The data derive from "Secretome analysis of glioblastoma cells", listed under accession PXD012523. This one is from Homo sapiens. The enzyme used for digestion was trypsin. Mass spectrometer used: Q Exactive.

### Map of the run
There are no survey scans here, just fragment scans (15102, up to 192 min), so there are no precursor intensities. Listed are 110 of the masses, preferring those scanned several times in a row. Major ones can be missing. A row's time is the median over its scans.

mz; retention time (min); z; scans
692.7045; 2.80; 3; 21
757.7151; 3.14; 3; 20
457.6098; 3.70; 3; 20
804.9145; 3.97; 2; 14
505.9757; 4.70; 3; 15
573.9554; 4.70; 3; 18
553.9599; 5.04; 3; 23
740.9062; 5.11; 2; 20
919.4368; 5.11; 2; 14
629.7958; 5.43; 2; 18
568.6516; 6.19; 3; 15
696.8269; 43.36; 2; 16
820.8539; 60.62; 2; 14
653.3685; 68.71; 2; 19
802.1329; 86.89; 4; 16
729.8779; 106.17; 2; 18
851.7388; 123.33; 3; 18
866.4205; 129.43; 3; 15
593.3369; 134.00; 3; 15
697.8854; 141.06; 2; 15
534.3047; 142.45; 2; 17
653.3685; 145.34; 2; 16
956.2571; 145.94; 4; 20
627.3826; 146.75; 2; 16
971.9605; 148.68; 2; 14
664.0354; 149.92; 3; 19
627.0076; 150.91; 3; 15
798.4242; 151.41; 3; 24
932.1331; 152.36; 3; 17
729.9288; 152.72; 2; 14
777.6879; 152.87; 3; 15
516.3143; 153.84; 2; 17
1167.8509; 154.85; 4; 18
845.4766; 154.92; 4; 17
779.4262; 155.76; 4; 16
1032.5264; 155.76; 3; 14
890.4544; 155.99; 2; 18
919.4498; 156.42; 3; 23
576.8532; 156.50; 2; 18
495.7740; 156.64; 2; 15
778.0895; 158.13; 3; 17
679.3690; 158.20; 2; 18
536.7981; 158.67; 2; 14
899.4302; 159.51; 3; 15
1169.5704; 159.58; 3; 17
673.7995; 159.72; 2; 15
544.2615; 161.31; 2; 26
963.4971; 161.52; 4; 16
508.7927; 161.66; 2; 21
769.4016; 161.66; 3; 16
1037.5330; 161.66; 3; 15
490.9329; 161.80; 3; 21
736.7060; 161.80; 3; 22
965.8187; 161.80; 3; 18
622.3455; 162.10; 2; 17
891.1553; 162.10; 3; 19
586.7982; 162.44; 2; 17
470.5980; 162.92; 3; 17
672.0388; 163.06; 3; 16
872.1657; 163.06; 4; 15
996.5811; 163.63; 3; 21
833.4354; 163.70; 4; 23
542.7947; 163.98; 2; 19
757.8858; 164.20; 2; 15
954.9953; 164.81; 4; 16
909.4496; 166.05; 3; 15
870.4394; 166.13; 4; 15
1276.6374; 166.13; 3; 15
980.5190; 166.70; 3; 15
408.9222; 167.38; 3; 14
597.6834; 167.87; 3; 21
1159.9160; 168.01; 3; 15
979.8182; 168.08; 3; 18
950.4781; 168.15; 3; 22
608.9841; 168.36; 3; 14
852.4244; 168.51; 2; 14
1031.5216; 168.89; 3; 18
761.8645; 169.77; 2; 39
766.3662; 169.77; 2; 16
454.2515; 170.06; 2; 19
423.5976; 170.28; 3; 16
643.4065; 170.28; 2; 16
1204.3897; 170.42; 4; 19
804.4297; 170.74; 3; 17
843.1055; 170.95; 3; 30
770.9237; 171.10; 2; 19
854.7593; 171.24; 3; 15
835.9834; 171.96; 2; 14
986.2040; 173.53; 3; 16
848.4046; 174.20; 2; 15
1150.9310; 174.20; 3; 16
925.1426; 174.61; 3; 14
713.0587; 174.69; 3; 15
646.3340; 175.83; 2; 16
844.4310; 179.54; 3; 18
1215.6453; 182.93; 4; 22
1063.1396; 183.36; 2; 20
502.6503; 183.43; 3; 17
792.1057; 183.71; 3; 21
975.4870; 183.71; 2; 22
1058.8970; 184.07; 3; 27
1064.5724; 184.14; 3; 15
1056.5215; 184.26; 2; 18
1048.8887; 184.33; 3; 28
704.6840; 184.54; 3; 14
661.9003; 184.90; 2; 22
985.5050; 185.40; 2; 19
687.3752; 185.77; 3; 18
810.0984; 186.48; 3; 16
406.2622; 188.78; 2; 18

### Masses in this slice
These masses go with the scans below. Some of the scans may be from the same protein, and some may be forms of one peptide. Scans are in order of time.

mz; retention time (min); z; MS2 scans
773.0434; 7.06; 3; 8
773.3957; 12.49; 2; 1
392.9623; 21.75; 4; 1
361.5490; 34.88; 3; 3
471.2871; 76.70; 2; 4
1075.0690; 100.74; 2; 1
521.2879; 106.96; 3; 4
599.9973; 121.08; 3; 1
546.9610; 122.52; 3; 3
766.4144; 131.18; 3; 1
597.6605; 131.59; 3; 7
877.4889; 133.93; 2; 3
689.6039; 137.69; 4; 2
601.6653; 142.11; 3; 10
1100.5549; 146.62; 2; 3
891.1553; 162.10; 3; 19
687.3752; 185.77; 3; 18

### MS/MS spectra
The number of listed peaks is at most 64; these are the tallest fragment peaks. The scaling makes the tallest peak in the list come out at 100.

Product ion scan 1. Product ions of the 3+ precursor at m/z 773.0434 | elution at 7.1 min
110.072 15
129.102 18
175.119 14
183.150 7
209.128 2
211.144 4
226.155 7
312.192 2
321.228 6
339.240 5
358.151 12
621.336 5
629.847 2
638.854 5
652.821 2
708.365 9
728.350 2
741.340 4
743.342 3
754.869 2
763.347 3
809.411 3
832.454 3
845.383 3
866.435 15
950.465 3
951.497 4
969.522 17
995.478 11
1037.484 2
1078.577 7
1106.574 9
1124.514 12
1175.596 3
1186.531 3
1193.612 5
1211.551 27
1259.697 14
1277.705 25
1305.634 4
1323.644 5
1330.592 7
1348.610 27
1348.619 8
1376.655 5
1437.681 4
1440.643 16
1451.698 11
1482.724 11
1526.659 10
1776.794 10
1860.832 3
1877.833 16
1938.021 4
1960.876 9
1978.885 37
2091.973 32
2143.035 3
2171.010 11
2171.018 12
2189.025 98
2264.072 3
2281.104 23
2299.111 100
Match: KPLTTSGFHHSEEGTSSSGSKR (high, 99%)
Source protein: Centrosomal protein of 170 kDa (CEP170, Q5SW79)
Fragment annotation: 175.12 y1 | 621.34 y6 | 708.37 y7 | 809.41 y8 | 866.44 y9 | 995.48 y10 | 1124.51 y11 | 1211.55 y12 | 1348.61 y13 | 743.34 y14++ | 845.38 y16++ | 1776.79 y17 | 1877.83 y18 | 1978.89 y19 | 2091.97 y20 | 2189.03 y21 | 226.16 b2 | 339.24 b3 | 832.45 b8 | 969.52 b9 | 1106.57 b10 | 1193.61 b11 | 1451.70 b13 | 1330.59 y13-H2O | 1960.88 y19-H2O | 1037.48 y20-H2O++ | 2171.01 y21-H2O | 209.13 b2-NH3 | 321.23 b3-H2O | 951.50 b9-H2O | 1175.60 b11-H2O | 1305.63 b12-NH3 | 652.82 b12-H2O++ | 1078.58 a10 | 183.15 internal PL-CO | 211.14 internal PL | 312.19 internal PLT | 110.07 imm(H)

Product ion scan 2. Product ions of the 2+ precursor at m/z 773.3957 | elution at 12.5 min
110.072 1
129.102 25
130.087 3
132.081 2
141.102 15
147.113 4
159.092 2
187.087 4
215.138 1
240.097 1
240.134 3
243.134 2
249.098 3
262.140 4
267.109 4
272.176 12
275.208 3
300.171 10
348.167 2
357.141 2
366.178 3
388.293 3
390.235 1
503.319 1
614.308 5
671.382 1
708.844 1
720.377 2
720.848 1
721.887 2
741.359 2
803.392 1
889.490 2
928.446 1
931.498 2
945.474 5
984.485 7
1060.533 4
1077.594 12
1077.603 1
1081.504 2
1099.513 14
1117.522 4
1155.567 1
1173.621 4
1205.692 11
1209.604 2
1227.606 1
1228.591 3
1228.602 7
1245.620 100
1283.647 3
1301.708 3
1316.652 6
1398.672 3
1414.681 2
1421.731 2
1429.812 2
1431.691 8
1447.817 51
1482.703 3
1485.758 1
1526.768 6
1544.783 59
Match: LWPSGDRSQQKDK picked at isotope +1 (high, 99%)
Source protein: Bifunctional phosphoribosylaminoimidazole carboxylase/phosphoribosylaminoimidazole succinocarboxamide synthetase (PAICS, P22234)
Fragment annotation: 147.11 y1 | 262.14 y2 | 390.24 y3 | 889.49 y7 | 1245.62 y11 | 1431.69 y12 | 300.17 b2 | 1155.57 b10 | 1283.65 b11 | 1398.67 b12 | 129.10 y1-H2O | 130.09 y1-NH3 | 1227.61 y11-H2O | 1228.59 y11-NH3 | 614.31 y11-H2O++ | 1414.68 y12-NH3 | 272.18 a2 | 1544.78 parent | 357.14 internal PSGD | 159.09 imm(W) | 1228.60 y11-H2O isotope

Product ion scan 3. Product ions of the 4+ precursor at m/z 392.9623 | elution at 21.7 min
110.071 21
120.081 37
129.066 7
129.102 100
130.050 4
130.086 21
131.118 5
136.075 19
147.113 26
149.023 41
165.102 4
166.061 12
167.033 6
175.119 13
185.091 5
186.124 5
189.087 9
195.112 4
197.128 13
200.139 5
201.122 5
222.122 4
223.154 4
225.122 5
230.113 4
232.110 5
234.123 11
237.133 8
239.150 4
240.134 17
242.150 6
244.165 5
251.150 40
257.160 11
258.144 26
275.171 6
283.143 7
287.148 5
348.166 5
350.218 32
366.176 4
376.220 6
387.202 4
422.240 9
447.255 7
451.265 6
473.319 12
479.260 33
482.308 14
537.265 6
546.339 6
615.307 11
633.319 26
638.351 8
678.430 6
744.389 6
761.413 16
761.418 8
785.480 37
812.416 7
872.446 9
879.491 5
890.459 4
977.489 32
Match: IHVELSEKGEATQK (high, 99%)
Source protein: Early endosome antigen 1 (EEA1, Q15075)
Fragment annotation: 147.11 y1 | 275.17 y2 | 376.22 y3 | 447.26 y4 | 633.32 y6 | 761.41 y7 | 890.46 y8 | 977.49 y9 | 251.15 b2 | 350.22 b3 | 479.26 b4 | 240.13 b4++ | 129.10 y1-H2O | 130.09 y1-NH3 | 257.16 y2-H2O | 258.14 y2-NH3 | 615.31 y6-H2O | 744.39 y7-NH3 | 872.45 y8-H2O | 223.15 a2 | 451.27 a4 | 186.12 internal KG | 201.12 internal LS | 230.11 internal TQ | 237.13 internal HV | 348.17 internal HVE-H2O | 366.18 internal HVE | 110.07 imm(H)

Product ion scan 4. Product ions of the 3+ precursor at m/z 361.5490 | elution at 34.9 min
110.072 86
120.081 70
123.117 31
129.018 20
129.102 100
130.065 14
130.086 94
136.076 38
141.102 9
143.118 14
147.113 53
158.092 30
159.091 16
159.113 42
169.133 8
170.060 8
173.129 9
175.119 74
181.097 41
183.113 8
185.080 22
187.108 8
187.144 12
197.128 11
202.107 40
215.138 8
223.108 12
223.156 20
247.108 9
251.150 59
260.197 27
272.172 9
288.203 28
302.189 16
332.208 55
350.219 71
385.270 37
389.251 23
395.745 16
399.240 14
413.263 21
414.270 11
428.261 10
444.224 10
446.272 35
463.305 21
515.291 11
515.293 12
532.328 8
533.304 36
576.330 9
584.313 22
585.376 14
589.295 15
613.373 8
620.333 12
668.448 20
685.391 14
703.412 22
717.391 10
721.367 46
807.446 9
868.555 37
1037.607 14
Match: HLVLSSGTLR (high, 99%)
Source protein: Peroxidasin homolog (PXDN, Q92626)
Fragment annotation: 175.12 y1 | 288.20 y2 | 389.25 y3 | 446.27 y4 | 533.30 y5 | 620.33 y6 | 251.15 b2 | 350.22 b3 | 463.31 b4 | 158.09 y1-NH3 | 428.26 y4-H2O | 515.29 y5-H2O | 332.21 b3-H2O | 532.33 b5-H2O | 223.16 a2 | 110.07 imm(H)

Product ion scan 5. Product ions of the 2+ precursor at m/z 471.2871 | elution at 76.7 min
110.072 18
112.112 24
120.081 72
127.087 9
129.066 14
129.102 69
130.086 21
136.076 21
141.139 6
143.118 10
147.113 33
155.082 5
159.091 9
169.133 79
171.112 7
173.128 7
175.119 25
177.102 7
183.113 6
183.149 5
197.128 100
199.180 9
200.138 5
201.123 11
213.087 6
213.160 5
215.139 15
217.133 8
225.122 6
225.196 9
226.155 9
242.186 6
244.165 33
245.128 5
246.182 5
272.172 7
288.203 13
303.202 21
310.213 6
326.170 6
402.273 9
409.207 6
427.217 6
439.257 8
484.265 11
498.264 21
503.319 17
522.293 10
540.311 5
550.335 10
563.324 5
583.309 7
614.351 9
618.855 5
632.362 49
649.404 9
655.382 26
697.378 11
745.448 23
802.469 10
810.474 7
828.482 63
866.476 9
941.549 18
Match: (+26)-IGLETVGVK (medium, 70%); or something else (very low, 30%)
Source protein: Thioredoxin reductase 1, cytoplasmic (TXNRD1, Q16881), if the peptide is right
Fragment annotation: 147.11 y1 | 246.18 y2 | 303.20 y3 | 402.27 y4 | 503.32 y5 | 632.36 y6 | 745.45 y7 | 802.47 y8 | 197.13 b2 | 310.21 b3 | 439.26 b4 | 540.31 b5 | 129.10 y1-H2O | 130.09 y1-NH3 | 614.35 y6-H2O | 522.29 b5-H2O | 112.11 a1 | 169.13 a2

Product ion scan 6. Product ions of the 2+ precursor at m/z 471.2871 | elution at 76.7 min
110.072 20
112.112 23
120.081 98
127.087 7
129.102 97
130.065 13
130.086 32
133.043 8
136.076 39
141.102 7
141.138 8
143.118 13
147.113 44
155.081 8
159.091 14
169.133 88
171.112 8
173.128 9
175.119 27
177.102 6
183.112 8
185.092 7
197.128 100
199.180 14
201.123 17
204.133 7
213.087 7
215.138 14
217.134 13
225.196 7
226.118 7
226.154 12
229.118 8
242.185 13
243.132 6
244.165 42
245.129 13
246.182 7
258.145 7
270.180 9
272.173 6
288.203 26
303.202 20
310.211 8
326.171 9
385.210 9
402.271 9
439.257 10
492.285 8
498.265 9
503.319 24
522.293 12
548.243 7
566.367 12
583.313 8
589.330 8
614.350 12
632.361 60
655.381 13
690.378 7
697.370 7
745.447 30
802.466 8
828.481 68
Match: (+26)-IGLETVGVK (fairly high, 85%); or something else (very low, 15%)
Source protein: Thioredoxin reductase 1, cytoplasmic (TXNRD1, Q16881)
Fragment annotation: 147.11 y1 | 246.18 y2 | 303.20 y3 | 402.27 y4 | 503.32 y5 | 632.36 y6 | 745.45 y7 | 802.47 y8 | 197.13 b2 | 310.21 b3 | 439.26 b4 | 129.10 y1-H2O | 130.09 y1-NH3 | 614.35 y6-H2O | 522.29 b5-H2O | 112.11 a1 | 169.13 a2 | 258.15 internal TVG

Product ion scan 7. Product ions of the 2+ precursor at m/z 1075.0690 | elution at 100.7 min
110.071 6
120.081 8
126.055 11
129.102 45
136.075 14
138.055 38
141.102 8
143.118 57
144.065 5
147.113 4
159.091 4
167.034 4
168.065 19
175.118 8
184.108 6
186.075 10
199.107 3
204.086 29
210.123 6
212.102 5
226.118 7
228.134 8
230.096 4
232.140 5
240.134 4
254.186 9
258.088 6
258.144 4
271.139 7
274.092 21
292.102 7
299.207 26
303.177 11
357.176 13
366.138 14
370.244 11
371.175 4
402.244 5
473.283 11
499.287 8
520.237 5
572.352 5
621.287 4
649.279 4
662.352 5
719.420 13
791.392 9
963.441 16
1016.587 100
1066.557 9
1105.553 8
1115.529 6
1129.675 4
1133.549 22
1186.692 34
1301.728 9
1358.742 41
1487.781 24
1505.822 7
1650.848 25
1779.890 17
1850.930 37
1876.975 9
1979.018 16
Match: (cam)-IKAEYEGDGIPTVFVAVAGR (medium, 80%); or IK(cam)AEYEGDGIPTVFVAVAGR (very low, 5%); or something else (very low, 15%)
Positional isomers that this scan does not fully resolve.
Source protein: Bifunctional phosphoribosylaminoimidazole carboxylase/phosphoribosylaminoimidazole succinocarboxamide synthetase (PAICS, P22234)
Fragment annotation, taking the likeliest candidate: 175.12 y1 | 232.14 y2 | 303.18 y3 | 402.24 y4 | 473.28 y5 | 572.35 y6 | 719.42 y7 | 1016.59 y10 | 1129.68 y11 | 1186.69 y12 | 1301.73 y13 | 1358.74 y14 | 1487.78 y15 | 1650.85 y16 | 1779.89 y17 | 1850.93 y18 | 1979.02 y19 | 299.21 b2 | 370.24 b3 | 499.29 b4 | 662.35 b5 | 791.39 b6 | 963.44 b8 | 1133.55 b10 | 1115.53 b10-H2O | 143.12 a1 | 1105.55 a10 | 1066.56 parent-NH3++ | 199.11 internal PT | 228.13 internal VAG | 120.08 imm(F) | 136.08 imm(Y)

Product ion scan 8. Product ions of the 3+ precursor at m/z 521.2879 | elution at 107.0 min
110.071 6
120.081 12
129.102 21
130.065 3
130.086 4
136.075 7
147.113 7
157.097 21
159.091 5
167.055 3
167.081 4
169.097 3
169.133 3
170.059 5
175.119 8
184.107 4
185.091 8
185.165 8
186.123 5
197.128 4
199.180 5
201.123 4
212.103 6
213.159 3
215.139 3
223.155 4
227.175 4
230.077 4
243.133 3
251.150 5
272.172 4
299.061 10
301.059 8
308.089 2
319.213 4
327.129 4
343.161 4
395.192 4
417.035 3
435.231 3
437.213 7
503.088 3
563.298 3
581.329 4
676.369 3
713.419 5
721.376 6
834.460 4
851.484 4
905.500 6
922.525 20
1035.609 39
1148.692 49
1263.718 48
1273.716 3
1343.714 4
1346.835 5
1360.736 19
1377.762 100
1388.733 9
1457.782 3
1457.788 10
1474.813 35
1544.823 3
Match: SPNDLLALFRYPR (high, 99%)
Source protein: Peroxidasin homolog (PXDN, Q92626)
Fragment annotation: 175.12 y1 | 272.17 y2 | 435.23 y3 | 851.48 y6 | 922.53 y7 | 1035.61 y8 | 1148.69 y9 | 1263.72 y10 | 1377.76 y11 | 1474.81 y12 | 185.09 b2 | 721.38 y5-NH3 | 834.46 y6-NH3 | 905.50 y7-NH3 | 1360.74 y11-NH3 | 1457.79 y12-NH3 | 167.08 b2-H2O | 157.10 a2 | 184.11 internal PN-CO | 199.18 internal LL-CO | 212.10 internal PN | 227.18 internal LL | 230.08 internal ND | 327.13 internal PND | 343.16 internal NDL | 120.08 imm(F) | 136.08 imm(Y)

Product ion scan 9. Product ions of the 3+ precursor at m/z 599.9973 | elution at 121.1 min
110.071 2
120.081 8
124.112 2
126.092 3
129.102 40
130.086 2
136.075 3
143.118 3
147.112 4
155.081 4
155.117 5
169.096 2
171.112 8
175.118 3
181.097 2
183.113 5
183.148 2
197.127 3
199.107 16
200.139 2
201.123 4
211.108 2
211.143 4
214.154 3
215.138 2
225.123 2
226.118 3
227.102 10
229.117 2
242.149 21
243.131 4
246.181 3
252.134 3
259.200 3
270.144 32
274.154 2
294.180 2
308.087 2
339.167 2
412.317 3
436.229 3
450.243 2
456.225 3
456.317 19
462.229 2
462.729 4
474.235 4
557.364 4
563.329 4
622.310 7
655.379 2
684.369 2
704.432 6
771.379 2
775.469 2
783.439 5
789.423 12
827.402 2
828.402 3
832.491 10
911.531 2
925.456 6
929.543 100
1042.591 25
Match: EVIELPLTNPELFQR (fairly high, 90%)
Source protein: 26S proteasome regulatory subunit 10B (PSMC6, P62333)
Fragment annotation: 175.12 y1 | 450.24 y3 | 563.33 y4 | 789.42 y6 | 229.12 b2 | 211.11 b2-H2O | 201.12 a2 | 120.08 imm(F)

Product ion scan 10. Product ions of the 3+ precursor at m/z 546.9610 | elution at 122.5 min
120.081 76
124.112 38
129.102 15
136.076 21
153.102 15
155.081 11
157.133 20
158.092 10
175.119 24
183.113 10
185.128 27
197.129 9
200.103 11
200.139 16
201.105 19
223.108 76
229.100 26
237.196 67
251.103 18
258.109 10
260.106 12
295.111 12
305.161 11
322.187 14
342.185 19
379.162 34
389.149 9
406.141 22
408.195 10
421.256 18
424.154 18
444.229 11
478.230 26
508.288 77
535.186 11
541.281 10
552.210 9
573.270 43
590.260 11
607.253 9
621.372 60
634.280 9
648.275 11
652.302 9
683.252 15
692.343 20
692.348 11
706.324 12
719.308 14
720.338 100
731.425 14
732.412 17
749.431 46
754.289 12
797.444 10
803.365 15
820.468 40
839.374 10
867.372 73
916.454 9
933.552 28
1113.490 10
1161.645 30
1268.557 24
Match: SYQVPMLAQLSVFR (high, 99%)
Source protein: Glia-derived nexin (SERPINE2, P07093)
Fragment annotation: 175.12 y1 | 322.19 y2 | 421.26 y3 | 508.29 y4 | 621.37 y5 | 749.43 y6 | 820.47 y7 | 933.55 y8 | 1161.65 y10 | 251.10 b2 | 379.16 b3 | 478.23 b4 | 706.32 b6 | 158.09 y1-NH3 | 305.16 y2-NH3 | 731.43 y6-H2O | 223.11 a2 | 541.28 parent-NH3+++ | 157.13 internal LA-CO | 185.13 internal LA | 197.13 internal VP | 200.10 internal AQ | 201.11 internal PM-CO | 229.10 internal PM | 342.19 internal PML | 444.23 internal MLAQ | 120.08 imm(F) | 136.08 imm(Y)

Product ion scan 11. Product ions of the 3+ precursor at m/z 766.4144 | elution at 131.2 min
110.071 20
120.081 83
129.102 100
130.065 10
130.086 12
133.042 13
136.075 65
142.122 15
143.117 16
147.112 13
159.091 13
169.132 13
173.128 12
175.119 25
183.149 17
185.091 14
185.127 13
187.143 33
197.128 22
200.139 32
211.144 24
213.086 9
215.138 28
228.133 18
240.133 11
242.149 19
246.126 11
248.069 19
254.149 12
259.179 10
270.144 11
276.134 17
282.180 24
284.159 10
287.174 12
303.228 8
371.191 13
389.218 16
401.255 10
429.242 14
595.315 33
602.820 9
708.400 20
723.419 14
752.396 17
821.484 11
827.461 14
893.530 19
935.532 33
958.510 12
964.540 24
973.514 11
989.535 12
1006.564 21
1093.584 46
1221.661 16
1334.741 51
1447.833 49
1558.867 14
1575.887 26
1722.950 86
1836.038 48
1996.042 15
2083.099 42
Match: ITSC(cam)IFQLLQEAGIKTAFTR (high, 99%)
Source protein: Bifunctional phosphoribosylaminoimidazole carboxylase/phosphoribosylaminoimidazole succinocarboxamide synthetase (PAICS, P22234)
Fragment annotation: 175.12 y1 | 595.32 y5 | 723.42 y6 | 893.53 y8 | 964.54 y9 | 1093.58 y10 | 1221.66 y11 | 1334.74 y12 | 1447.83 y13 | 1575.89 y14 | 1722.95 y15 | 1836.04 y16 | 1996.04 y17 | 2083.10 y18 | 215.14 b2 | 602.82 y11-NH3++ | 1558.87 y14-NH3 | 989.54 y17-H2O++ | 197.13 b2-H2O | 284.16 b3-H2O | 187.14 a2 | 242.15 internal QL | 248.07 internal SC(cam) | 276.13 internal FQ | 371.19 internal LQE | 389.22 internal IFQ | 120.08 imm(F) | 133.04 imm(C(cam))

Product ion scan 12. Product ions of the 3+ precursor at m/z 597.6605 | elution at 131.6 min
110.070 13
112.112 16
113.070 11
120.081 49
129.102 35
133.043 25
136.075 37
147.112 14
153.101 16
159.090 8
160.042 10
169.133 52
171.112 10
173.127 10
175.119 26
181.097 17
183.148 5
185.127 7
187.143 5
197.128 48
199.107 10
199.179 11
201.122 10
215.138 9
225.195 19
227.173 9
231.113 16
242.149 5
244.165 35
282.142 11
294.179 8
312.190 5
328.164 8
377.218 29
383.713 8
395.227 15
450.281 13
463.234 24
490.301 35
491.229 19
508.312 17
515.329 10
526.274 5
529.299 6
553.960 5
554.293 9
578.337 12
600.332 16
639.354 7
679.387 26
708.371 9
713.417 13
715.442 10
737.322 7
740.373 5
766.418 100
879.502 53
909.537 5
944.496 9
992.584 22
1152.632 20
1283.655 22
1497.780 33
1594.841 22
Match: (+26)-LGPTLMC(cam)LLSTQFKR (fairly high, 85%); or something else (very low, 15%)
Source protein: Peroxidasin homolog (PXDN, Q92626)
Fragment annotation: 175.12 y1 | 450.28 y3 | 578.34 y4 | 679.39 y5 | 766.42 y6 | 383.71 y6++ | 879.50 y7 | 992.58 y8 | 1283.66 y10 | 1497.78 y12 | 1594.84 y13 | 197.13 b2 | 294.18 b3 | 395.23 b4 | 508.31 b5 | 639.35 b6 | 377.22 b4-H2O | 490.30 b5-H2O | 112.11 a1 | 169.13 a2 | 171.11 internal PT-CO | 173.13 internal LS-CO | 181.10 internal PT-H2O | 187.14 internal TL-CO | 199.11 internal PT | 199.18 internal LL-CO | 201.12 internal LS | 215.14 internal TL | 227.17 internal LL | 312.19 internal PTL | 120.08 imm(F) | 133.04 imm(C(cam))

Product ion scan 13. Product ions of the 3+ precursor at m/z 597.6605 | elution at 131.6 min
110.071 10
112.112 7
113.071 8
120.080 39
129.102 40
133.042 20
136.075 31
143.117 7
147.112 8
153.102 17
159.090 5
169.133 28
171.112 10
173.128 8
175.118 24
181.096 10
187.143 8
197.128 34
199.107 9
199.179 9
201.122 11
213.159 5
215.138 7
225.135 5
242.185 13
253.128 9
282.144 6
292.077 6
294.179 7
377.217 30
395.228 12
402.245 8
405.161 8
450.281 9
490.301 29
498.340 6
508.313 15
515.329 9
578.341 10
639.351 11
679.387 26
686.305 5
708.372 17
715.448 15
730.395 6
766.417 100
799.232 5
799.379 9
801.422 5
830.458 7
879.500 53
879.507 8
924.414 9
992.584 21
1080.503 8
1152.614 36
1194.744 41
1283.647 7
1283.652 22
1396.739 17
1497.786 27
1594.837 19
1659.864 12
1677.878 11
Same precursor as scan 12 and at about the same time. The peaks in common include scan 12's y4, y5, y6, y7, y8, y10, y12 and y13.
Match: (+26)-LGPTLMC(cam)LLSTQFKR (fairly high, 85%); or something else (very low, 15%)
Source protein: Peroxidasin homolog (PXDN, Q92626)
Fragment annotation: 175.12 y1 | 450.28 y3 | 578.34 y4 | 679.39 y5 | 766.42 y6 | 879.51 y7 | 992.58 y8 | 1152.61 y9 | 1283.65 y10 | 1396.74 y11 | 1497.79 y12 | 1594.84 y13 | 197.13 b2 | 294.18 b3 | 395.23 b4 | 508.31 b5 | 639.35 b6 | 799.38 b7 | 377.22 b4-H2O | 490.30 b5-H2O | 112.11 a1 | 169.13 a2 | 171.11 internal PT-CO | 173.13 internal LS-CO | 181.10 internal PT-H2O | 187.14 internal TL-CO | 199.11 internal PT | 201.12 internal LS | 215.14 internal TL | 292.08 internal MC(cam) | 405.16 internal LMC(cam) | 120.08 imm(F) | 133.04 imm(C(cam))

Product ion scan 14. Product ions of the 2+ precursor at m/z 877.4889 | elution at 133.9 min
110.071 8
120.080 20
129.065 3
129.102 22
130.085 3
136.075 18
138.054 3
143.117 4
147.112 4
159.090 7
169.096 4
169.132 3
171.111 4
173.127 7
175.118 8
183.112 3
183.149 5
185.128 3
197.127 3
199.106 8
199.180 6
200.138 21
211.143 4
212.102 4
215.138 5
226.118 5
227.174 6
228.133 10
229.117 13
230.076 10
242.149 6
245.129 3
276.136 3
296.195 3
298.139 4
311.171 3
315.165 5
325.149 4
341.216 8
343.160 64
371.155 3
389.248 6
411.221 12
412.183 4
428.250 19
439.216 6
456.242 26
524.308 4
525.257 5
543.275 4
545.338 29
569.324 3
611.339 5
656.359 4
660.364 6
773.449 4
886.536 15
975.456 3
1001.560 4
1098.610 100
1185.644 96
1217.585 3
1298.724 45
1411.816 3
Match: IDNLLSPDLIDGVLTR (high, 99%)
Source protein: Glia-derived nexin (SERPINE2, P07093)
Fragment annotation: 175.12 y1 | 389.25 y3 | 545.34 y5 | 660.36 y6 | 773.45 y7 | 886.54 y8 | 1001.56 y9 | 1098.61 y10 | 1185.64 y11 | 1298.72 y12 | 1411.82 y13 | 229.12 b2 | 343.16 b3 | 456.24 b4 | 569.32 b5 | 656.36 b6 | 325.15 b3-H2O | 439.22 b4-NH3 | 315.17 a3 | 428.25 a4 | 197.13 internal LT-H2O | 199.18 internal LL-CO | 200.14 internal NL-CO | 215.14 internal LT | 227.17 internal LL | 228.13 internal NL | 230.08 internal DN | 341.22 internal NLL

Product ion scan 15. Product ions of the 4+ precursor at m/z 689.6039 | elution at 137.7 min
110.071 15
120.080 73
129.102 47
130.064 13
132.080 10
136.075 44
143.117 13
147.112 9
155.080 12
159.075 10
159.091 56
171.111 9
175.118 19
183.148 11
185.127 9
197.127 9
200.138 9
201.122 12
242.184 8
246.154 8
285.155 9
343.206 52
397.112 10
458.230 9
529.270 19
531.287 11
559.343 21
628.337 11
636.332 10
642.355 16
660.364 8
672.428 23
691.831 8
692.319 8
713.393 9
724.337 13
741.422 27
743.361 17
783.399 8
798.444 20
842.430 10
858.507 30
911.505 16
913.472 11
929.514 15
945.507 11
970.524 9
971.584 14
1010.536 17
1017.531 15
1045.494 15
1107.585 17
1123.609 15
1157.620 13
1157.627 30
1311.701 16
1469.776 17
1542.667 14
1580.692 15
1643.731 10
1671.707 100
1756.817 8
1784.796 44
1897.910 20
Match: (cam)-LRLDSNTLHC(cam)DC(cam)EILWLADLLK (fairly high, 85%); or something else (very low, 15%)
Source protein: Peroxidasin homolog (PXDN, Q92626)
Fragment annotation: 147.11 y1 | 559.34 y5 | 672.43 y6 | 858.51 y7 | 971.58 y8 | 171.11 b1 | 642.36 b5 | 970.52 b8 | 1107.59 b9 | 691.83 b11++ | 1542.67 b12 | 1671.71 b13 | 1784.80 b14 | 1897.91 b15 | 129.10 y1-H2O | 242.18 y2-H2O | 143.12 a1 | 110.07 imm(H) | 159.09 imm(W)

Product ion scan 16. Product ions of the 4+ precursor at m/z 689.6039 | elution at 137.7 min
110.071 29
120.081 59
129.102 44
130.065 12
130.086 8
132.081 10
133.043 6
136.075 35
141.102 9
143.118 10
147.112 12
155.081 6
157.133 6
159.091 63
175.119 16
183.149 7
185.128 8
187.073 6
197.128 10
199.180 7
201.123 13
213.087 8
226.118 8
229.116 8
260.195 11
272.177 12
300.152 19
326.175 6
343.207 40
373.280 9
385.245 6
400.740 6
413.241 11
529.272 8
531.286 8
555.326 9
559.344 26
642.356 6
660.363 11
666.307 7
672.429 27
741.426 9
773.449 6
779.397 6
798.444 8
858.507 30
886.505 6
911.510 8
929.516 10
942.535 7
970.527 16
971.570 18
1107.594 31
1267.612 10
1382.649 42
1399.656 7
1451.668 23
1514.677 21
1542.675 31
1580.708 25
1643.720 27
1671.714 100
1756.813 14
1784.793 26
The same precursor as scan 15 and at about the same time. The peaks in common include that scan's b9, b12, b13, b14, y1, y5, y6 and y7.
Match: (cam)-LRLDSNTLHC(cam)DC(cam)EILWLADLLK (medium, 70%); or something else (very low, 30%)
Source protein: Peroxidasin homolog (PXDN, Q92626), if the peptide is right
Fragment annotation: 147.11 y1 | 260.20 y2 | 373.28 y3 | 559.34 y5 | 672.43 y6 | 858.51 y7 | 555.33 b4 | 642.36 b5 | 970.53 b8 | 1107.59 b9 | 1267.61 b10 | 1382.65 b11 | 1542.68 b12 | 1671.71 b13 | 1784.79 b14 | 129.10 y1-H2O | 130.09 y1-NH3 | 143.12 a1 | 942.54 a8 | 1514.68 a12 | 1643.72 a13 | 1756.81 a14 | 157.13 internal LA-CO | 185.13 internal LA | 187.07 internal AD | 201.12 internal LD-CO | 229.12 internal LD | 413.24 internal LADL | 110.07 imm(H) | 133.04 imm(C(cam)) | 159.09 imm(W)

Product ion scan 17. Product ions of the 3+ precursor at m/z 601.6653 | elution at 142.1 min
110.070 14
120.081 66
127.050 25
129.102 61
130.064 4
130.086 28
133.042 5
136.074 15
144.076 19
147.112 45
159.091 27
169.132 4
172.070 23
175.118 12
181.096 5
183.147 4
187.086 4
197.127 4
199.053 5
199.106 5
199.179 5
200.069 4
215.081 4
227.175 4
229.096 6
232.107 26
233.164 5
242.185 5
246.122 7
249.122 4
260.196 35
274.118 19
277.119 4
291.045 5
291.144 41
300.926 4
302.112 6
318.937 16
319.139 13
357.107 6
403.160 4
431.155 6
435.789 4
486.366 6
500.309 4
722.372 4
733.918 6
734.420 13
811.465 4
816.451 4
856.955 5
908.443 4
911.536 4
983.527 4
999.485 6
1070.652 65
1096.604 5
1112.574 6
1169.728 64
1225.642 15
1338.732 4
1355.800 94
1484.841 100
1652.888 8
Match: (cam)-NFEWVAERVELLLK (medium, 80%); or something else (very low, 20%)
Source protein: Bifunctional phosphoribosylaminoimidazole carboxylase/phosphoribosylaminoimidazole succinocarboxamide synthetase (PAICS, P22234), if the peptide is right
Fragment annotation: 147.11 y1 | 260.20 y2 | 486.37 y4 | 435.79 y7++ | 500.31 y8++ | 1070.65 y9 | 1169.73 y10 | 1355.80 y11 | 1484.84 y12 | 816.45 y13++ | 172.07 b1 | 319.14 b2 | 129.10 y1-H2O | 130.09 y1-NH3 | 242.19 y2-H2O | 733.92 y12-H2O++ | 734.42 y12-NH3++ | 302.11 b2-NH3 | 431.16 b3-NH3 | 144.08 a1 | 291.14 a2 | 199.18 internal LL-CO | 227.18 internal LL | 249.12 internal FE-CO | 277.12 internal FE | 120.08 imm(F) | 159.09 imm(W)

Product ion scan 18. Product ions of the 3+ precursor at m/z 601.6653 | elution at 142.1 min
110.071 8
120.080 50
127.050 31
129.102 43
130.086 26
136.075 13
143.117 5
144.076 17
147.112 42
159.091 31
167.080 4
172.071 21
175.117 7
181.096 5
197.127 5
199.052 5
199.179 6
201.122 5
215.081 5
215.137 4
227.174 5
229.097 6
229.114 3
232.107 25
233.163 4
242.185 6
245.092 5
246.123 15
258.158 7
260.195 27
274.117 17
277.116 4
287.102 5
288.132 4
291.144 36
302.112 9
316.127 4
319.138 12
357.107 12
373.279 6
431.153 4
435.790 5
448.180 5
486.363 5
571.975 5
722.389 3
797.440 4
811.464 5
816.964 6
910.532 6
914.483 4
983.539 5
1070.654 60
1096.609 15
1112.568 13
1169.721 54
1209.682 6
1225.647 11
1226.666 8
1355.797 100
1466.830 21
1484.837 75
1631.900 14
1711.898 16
Match: (cam)-NFEWVAERVELLLK (medium, 80%); or something else (very low, 20%)
Source protein: Bifunctional phosphoribosylaminoimidazole carboxylase/phosphoribosylaminoimidazole succinocarboxamide synthetase (PAICS, P22234), if the peptide is right
Fragment annotation: 147.11 y1 | 260.20 y2 | 373.28 y3 | 486.36 y4 | 435.79 y7++ | 1070.65 y9 | 1169.72 y10 | 1355.80 y11 | 1484.84 y12 | 1631.90 y13 | 172.07 b1 | 319.14 b2 | 448.18 b3 | 129.10 y1-H2O | 130.09 y1-NH3 | 242.19 y2-H2O | 1466.83 y12-H2O | 302.11 b2-NH3 | 431.15 b3-NH3 | 144.08 a1 | 291.14 a2 | 199.18 internal LL-CO | 227.17 internal LL | 277.12 internal FE | 288.13 internal EW-CO | 316.13 internal EW | 120.08 imm(F) | 159.09 imm(W)

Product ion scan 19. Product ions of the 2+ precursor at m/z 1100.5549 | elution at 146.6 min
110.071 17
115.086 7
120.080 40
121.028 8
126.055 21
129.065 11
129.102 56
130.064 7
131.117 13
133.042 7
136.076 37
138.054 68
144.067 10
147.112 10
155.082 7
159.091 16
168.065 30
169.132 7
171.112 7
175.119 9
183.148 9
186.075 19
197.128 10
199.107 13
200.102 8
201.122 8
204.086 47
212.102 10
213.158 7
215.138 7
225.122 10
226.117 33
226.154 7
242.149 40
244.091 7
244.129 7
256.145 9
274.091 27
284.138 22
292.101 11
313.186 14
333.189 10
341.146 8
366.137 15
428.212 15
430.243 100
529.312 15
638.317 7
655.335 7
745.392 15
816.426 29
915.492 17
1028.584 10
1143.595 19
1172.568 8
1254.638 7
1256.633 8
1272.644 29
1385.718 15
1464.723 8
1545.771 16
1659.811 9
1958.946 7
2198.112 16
Match: LQADLNC(cam)LEDLVASEVPWK (high, 99%)
Source protein: N-acetyllactosaminide beta-1,6-N-acetylglucosaminyl-transferase (GCNT2, Q8N0V5)
Fragment annotation: 147.11 y1 | 333.19 y2 | 430.24 y3 | 529.31 y4 | 745.39 y6 | 816.43 y7 | 915.49 y8 | 1028.58 y9 | 1143.60 y10 | 1272.64 y11 | 1385.72 y12 | 1545.77 y13 | 1659.81 y14 | 1958.95 y17 | 242.15 b2 | 313.19 b3 | 428.21 b4 | 655.34 b6 | 129.10 y1-H2O | 1254.64 y11-H2O | 225.12 b2-NH3 | 638.32 b6-NH3 | 133.04 imm(C(cam)) | 159.09 imm(W)

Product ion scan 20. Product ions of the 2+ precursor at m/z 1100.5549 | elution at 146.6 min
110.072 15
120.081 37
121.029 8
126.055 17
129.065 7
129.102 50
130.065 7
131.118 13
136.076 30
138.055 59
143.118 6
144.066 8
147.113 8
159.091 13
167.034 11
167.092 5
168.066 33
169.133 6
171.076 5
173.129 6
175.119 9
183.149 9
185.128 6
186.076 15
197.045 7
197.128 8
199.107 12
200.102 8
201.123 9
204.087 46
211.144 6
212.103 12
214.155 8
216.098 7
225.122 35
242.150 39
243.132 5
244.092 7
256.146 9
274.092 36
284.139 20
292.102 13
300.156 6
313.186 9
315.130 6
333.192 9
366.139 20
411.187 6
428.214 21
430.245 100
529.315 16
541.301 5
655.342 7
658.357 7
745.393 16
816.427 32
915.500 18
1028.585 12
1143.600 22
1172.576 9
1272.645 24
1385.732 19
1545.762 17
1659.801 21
Same precursor as scan 19 and at about the same time. Recurring here: that scan's y7, y8, y9, y10, y11, y12, y13 and y14.
Match: LQADLNC(cam)LEDLVASEVPWK (high, 99%)
Source protein: N-acetyllactosaminide beta-1,6-N-acetylglucosaminyl-transferase (GCNT2, Q8N0V5)
Fragment annotation: 147.11 y1 | 333.19 y2 | 430.25 y3 | 529.32 y4 | 658.36 y5 | 745.39 y6 | 816.43 y7 | 915.50 y8 | 1028.59 y9 | 1143.60 y10 | 1272.65 y11 | 1385.73 y12 | 1545.76 y13 | 1659.80 y14 | 242.15 b2 | 313.19 b3 | 428.21 b4 | 541.30 b5 | 655.34 b6 | 129.10 y1-H2O | 225.12 b2-NH3 | 411.19 b4-NH3 | 214.16 a2 | 169.13 internal VP-CO | 197.13 internal VP | 200.10 internal QA | 256.15 internal PW-CO | 284.14 internal PW | 300.16 internal ADL | 315.13 internal QAD | 159.09 imm(W)

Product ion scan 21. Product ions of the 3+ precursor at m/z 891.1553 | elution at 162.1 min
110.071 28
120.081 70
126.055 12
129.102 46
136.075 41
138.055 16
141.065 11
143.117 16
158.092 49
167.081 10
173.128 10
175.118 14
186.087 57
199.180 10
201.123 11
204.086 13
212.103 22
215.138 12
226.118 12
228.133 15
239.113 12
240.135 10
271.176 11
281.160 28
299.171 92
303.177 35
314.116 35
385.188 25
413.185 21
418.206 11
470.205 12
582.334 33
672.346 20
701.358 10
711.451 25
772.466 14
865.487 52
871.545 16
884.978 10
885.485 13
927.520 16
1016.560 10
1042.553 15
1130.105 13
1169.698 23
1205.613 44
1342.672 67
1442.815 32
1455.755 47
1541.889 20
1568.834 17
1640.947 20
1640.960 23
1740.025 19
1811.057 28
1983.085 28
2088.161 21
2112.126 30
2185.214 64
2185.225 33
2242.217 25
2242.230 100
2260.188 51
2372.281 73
Match: C(cam)VAVGPGGYAVVVC(cam)IGQIVLLKDQR (high, 99%)
Source protein: WD repeat-containing protein 1 (WDR1, O75083)
Fragment annotation: 175.12 y1 | 303.18 y2 | 418.21 y3 | 772.47 y6 | 871.55 y7 | 1169.70 y10 | 1442.82 y12 | 1541.89 y13 | 1640.95 y14 | 1740.03 y15 | 1811.06 y16 | 2088.16 y19 | 2185.21 y20 | 2242.23 y21 | 158.09 y1-NH3 | 885.49 parent-NH3+++ | 212.10 internal GPG | 228.13 internal AVG | 136.08 imm(Y)
Probable second peptide in the scan: NAILFETISLIIHYDSEPNLLVR, 3+, precursor 890.82. Ions: 186.09 b2 | 299.17 b3 | 711.45 y6 | 927.52 y8 | 1042.55 y9 | 1205.61 y10 | 1342.67 y11 | 1455.76 y12 | 1568.83 y13 | 1983.09 y17 | 2112.13 y18 | 2372.28 y20

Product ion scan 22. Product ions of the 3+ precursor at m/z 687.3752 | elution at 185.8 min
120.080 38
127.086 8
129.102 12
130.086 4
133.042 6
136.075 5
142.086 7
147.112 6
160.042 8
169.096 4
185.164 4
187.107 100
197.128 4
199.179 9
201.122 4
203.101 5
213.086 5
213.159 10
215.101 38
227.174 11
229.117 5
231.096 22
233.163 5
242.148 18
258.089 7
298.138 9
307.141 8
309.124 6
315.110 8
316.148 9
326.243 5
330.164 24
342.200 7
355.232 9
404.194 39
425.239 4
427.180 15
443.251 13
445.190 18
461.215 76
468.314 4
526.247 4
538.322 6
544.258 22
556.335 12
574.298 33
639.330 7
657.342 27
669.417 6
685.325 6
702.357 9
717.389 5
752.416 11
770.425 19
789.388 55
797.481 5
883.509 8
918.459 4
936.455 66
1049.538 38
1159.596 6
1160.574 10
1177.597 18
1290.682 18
Match: DVTEVLILQLFSQIGPC(cam)K (high, 99%)
Source protein: Nucleolysin TIAR (TIAL1, Q01085)
Fragment annotation: 147.11 y1 | 307.14 y2 | 404.19 y3 | 461.22 y4 | 574.30 y5 | 702.36 y6 | 789.39 y7 | 936.46 y8 | 1049.54 y9 | 1177.60 y10 | 1290.68 y11 | 215.10 b2 | 316.15 b3 | 445.19 b4 | 544.26 b5 | 657.34 b6 | 770.43 b7 | 883.51 b8 | 129.10 y1-H2O | 130.09 y1-NH3 | 685.33 y6-NH3 | 1159.60 y10-H2O | 1160.57 y10-NH3 | 298.14 b3-H2O | 427.18 b4-H2O | 526.25 b5-H2O | 639.33 b6-H2O | 752.42 b7-H2O | 187.11 a2 | 185.16 internal VL-CO | 199.18 internal LI-CO | 201.12 internal VT | 203.10 internal TE-CO | 213.09 internal TE-H2O | 213.16 internal VL | 227.17 internal LI | 229.12 internal EV | 231.10 internal TE | 242.15 internal LQ | 258.09 internal PC(cam) | 315.11 internal GPC(cam) | 326.24 internal VLI | 330.16 internal VTE | 342.20 internal EVL | 355.23 internal ILQ | 468.31 internal LILQ | 120.08 imm(F) | 133.04 imm(C(cam))

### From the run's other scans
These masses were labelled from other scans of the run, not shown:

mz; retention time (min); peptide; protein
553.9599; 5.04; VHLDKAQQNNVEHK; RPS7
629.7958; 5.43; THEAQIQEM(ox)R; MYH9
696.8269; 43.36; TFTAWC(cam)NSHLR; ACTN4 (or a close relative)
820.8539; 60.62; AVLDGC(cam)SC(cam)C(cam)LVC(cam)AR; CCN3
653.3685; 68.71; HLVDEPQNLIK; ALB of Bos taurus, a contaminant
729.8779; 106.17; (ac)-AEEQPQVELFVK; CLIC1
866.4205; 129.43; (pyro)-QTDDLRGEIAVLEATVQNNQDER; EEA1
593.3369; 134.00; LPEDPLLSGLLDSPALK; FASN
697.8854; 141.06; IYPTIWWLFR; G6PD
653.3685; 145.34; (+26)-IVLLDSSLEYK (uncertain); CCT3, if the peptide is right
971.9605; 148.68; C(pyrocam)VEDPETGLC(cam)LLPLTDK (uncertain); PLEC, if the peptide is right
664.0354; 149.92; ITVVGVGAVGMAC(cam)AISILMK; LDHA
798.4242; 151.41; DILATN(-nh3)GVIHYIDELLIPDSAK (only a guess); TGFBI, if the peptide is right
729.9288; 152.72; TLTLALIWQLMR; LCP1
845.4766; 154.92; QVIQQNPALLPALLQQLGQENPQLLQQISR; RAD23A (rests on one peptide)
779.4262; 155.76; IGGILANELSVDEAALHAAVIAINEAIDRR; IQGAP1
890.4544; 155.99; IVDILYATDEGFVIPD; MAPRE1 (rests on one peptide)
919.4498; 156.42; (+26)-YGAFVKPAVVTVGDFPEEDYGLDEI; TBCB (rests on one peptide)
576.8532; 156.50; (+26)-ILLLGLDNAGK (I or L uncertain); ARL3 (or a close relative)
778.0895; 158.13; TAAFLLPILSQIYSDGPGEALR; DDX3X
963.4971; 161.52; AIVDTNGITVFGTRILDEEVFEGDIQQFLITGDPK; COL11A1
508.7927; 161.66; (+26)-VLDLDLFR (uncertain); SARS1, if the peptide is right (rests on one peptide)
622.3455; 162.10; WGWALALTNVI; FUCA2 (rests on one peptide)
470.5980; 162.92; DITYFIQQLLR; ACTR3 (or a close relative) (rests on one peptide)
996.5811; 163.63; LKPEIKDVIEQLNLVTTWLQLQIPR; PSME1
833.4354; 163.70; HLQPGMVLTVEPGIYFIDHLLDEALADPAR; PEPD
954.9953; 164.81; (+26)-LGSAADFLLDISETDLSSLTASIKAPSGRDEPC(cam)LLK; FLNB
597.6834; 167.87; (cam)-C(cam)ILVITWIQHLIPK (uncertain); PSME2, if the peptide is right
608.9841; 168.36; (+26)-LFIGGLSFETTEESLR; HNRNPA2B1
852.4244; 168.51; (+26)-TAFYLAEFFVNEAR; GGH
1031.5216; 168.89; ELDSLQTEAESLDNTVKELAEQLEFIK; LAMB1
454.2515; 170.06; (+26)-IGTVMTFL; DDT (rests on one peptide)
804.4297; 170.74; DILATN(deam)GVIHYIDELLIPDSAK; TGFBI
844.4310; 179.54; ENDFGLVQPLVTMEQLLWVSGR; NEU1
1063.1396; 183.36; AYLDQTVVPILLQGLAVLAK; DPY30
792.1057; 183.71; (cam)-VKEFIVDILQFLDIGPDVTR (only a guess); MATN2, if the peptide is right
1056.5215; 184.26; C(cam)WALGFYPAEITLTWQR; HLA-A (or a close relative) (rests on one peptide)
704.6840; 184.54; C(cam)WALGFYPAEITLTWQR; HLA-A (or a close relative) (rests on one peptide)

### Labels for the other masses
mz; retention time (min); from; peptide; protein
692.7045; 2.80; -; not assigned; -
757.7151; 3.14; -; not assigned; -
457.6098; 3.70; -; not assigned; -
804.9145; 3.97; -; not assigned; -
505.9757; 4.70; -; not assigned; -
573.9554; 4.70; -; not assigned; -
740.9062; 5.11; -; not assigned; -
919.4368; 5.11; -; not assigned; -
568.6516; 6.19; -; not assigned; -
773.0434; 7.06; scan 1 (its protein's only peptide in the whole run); KPLTTSGFHHSEEGTSSSGSKR; CEP170 (rests on one peptide)
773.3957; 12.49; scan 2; LWPSGDRSQQKDK picked at isotope +1; PAICS
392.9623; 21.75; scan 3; IHVELSEKGEATQK; EEA1
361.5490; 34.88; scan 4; HLVLSSGTLR; PXDN
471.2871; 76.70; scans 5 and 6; (+26)-IGLETVGVK; TXNRD1
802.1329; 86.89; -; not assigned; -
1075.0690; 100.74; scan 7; (cam)-IKAEYEGDGIPTVFVAVAGR (site uncertain); PAICS
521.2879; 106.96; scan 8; SPNDLLALFRYPR; PXDN
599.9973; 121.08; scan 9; EVIELPLTNPELFQR; PSMC6
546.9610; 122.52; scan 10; SYQVPMLAQLSVFR; SERPINE2
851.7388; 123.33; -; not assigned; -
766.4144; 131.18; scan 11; ITSC(cam)IFQLLQEAGIKTAFTR; PAICS
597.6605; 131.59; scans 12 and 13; (+26)-LGPTLMC(cam)LLSTQFKR; PXDN
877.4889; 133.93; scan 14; IDNLLSPDLIDGVLTR; SERPINE2
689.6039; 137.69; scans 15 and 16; (cam)-LRLDSNTLHC(cam)DC(cam)EILWLADLLK; PXDN
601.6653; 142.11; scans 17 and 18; (cam)-NFEWVAERVELLLK (uncertain); PAICS, if the peptide is right
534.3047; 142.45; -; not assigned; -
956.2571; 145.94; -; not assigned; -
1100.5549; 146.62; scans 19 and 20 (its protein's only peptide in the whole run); LQADLNC(cam)LEDLVASEVPWK; GCNT2 (rests on one peptide)
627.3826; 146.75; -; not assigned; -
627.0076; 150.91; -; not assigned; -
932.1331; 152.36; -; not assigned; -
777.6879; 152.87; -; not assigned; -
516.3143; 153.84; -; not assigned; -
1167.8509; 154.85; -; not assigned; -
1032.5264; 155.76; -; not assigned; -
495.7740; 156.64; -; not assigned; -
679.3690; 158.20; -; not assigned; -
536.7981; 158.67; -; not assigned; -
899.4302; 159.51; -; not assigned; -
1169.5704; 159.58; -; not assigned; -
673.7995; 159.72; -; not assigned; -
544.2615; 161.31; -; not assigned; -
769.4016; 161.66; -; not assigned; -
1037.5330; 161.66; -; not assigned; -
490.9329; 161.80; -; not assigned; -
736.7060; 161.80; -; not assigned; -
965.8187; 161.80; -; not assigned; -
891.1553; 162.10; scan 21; C(cam)VAVGPGGYAVVVC(cam)IGQIVLLKDQR; WDR1
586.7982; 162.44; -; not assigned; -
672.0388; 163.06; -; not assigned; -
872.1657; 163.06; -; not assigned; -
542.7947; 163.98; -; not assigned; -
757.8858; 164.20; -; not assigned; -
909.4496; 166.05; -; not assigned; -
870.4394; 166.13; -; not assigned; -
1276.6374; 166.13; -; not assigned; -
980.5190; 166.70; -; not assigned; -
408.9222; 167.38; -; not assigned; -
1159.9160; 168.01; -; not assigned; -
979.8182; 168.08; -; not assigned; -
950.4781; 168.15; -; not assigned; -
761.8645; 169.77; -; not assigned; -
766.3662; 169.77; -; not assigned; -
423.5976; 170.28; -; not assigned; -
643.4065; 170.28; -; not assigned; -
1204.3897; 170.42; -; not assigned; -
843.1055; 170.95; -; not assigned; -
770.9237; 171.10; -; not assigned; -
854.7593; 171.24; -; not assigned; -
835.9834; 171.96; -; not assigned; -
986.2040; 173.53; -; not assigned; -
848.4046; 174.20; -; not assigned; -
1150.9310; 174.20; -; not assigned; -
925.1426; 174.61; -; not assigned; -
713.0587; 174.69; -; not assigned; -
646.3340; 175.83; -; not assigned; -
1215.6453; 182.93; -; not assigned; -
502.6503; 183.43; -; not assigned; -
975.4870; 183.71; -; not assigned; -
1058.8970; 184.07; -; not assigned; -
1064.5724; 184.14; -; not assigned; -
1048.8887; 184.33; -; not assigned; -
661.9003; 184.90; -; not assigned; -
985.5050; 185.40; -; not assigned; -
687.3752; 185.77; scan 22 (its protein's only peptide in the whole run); DVTEVLILQLFSQIGPC(cam)K; TIAL1 (rests on one peptide)
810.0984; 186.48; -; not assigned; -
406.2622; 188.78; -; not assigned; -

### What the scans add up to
- Scans 2, 7 and 11: 3 peptides of Bifunctional phosphoribosylaminoimidazole carboxylase/phosphoribosylaminoimidazole succinocarboxamide synthetase (PAICS, P22234). These scans cover residues 60-79, 216-228 and 312-331 of its 425 residues. Scans 17 and 18 may belong here too.
- Scans 4, 8, 12, 13 and 15: 4 peptides of Peroxidasin homolog (PXDN, Q92626). These scans cover residues 187-208, 479-488, 653-665 and 1228-1242 of its 1479 residues. Scan 16 may belong here too.
- Scans 10 and 14: 2 peptides of Glia-derived nexin (SERPINE2, P07093). These scans cover residues 165-180 and 214-227 of its 398 residues.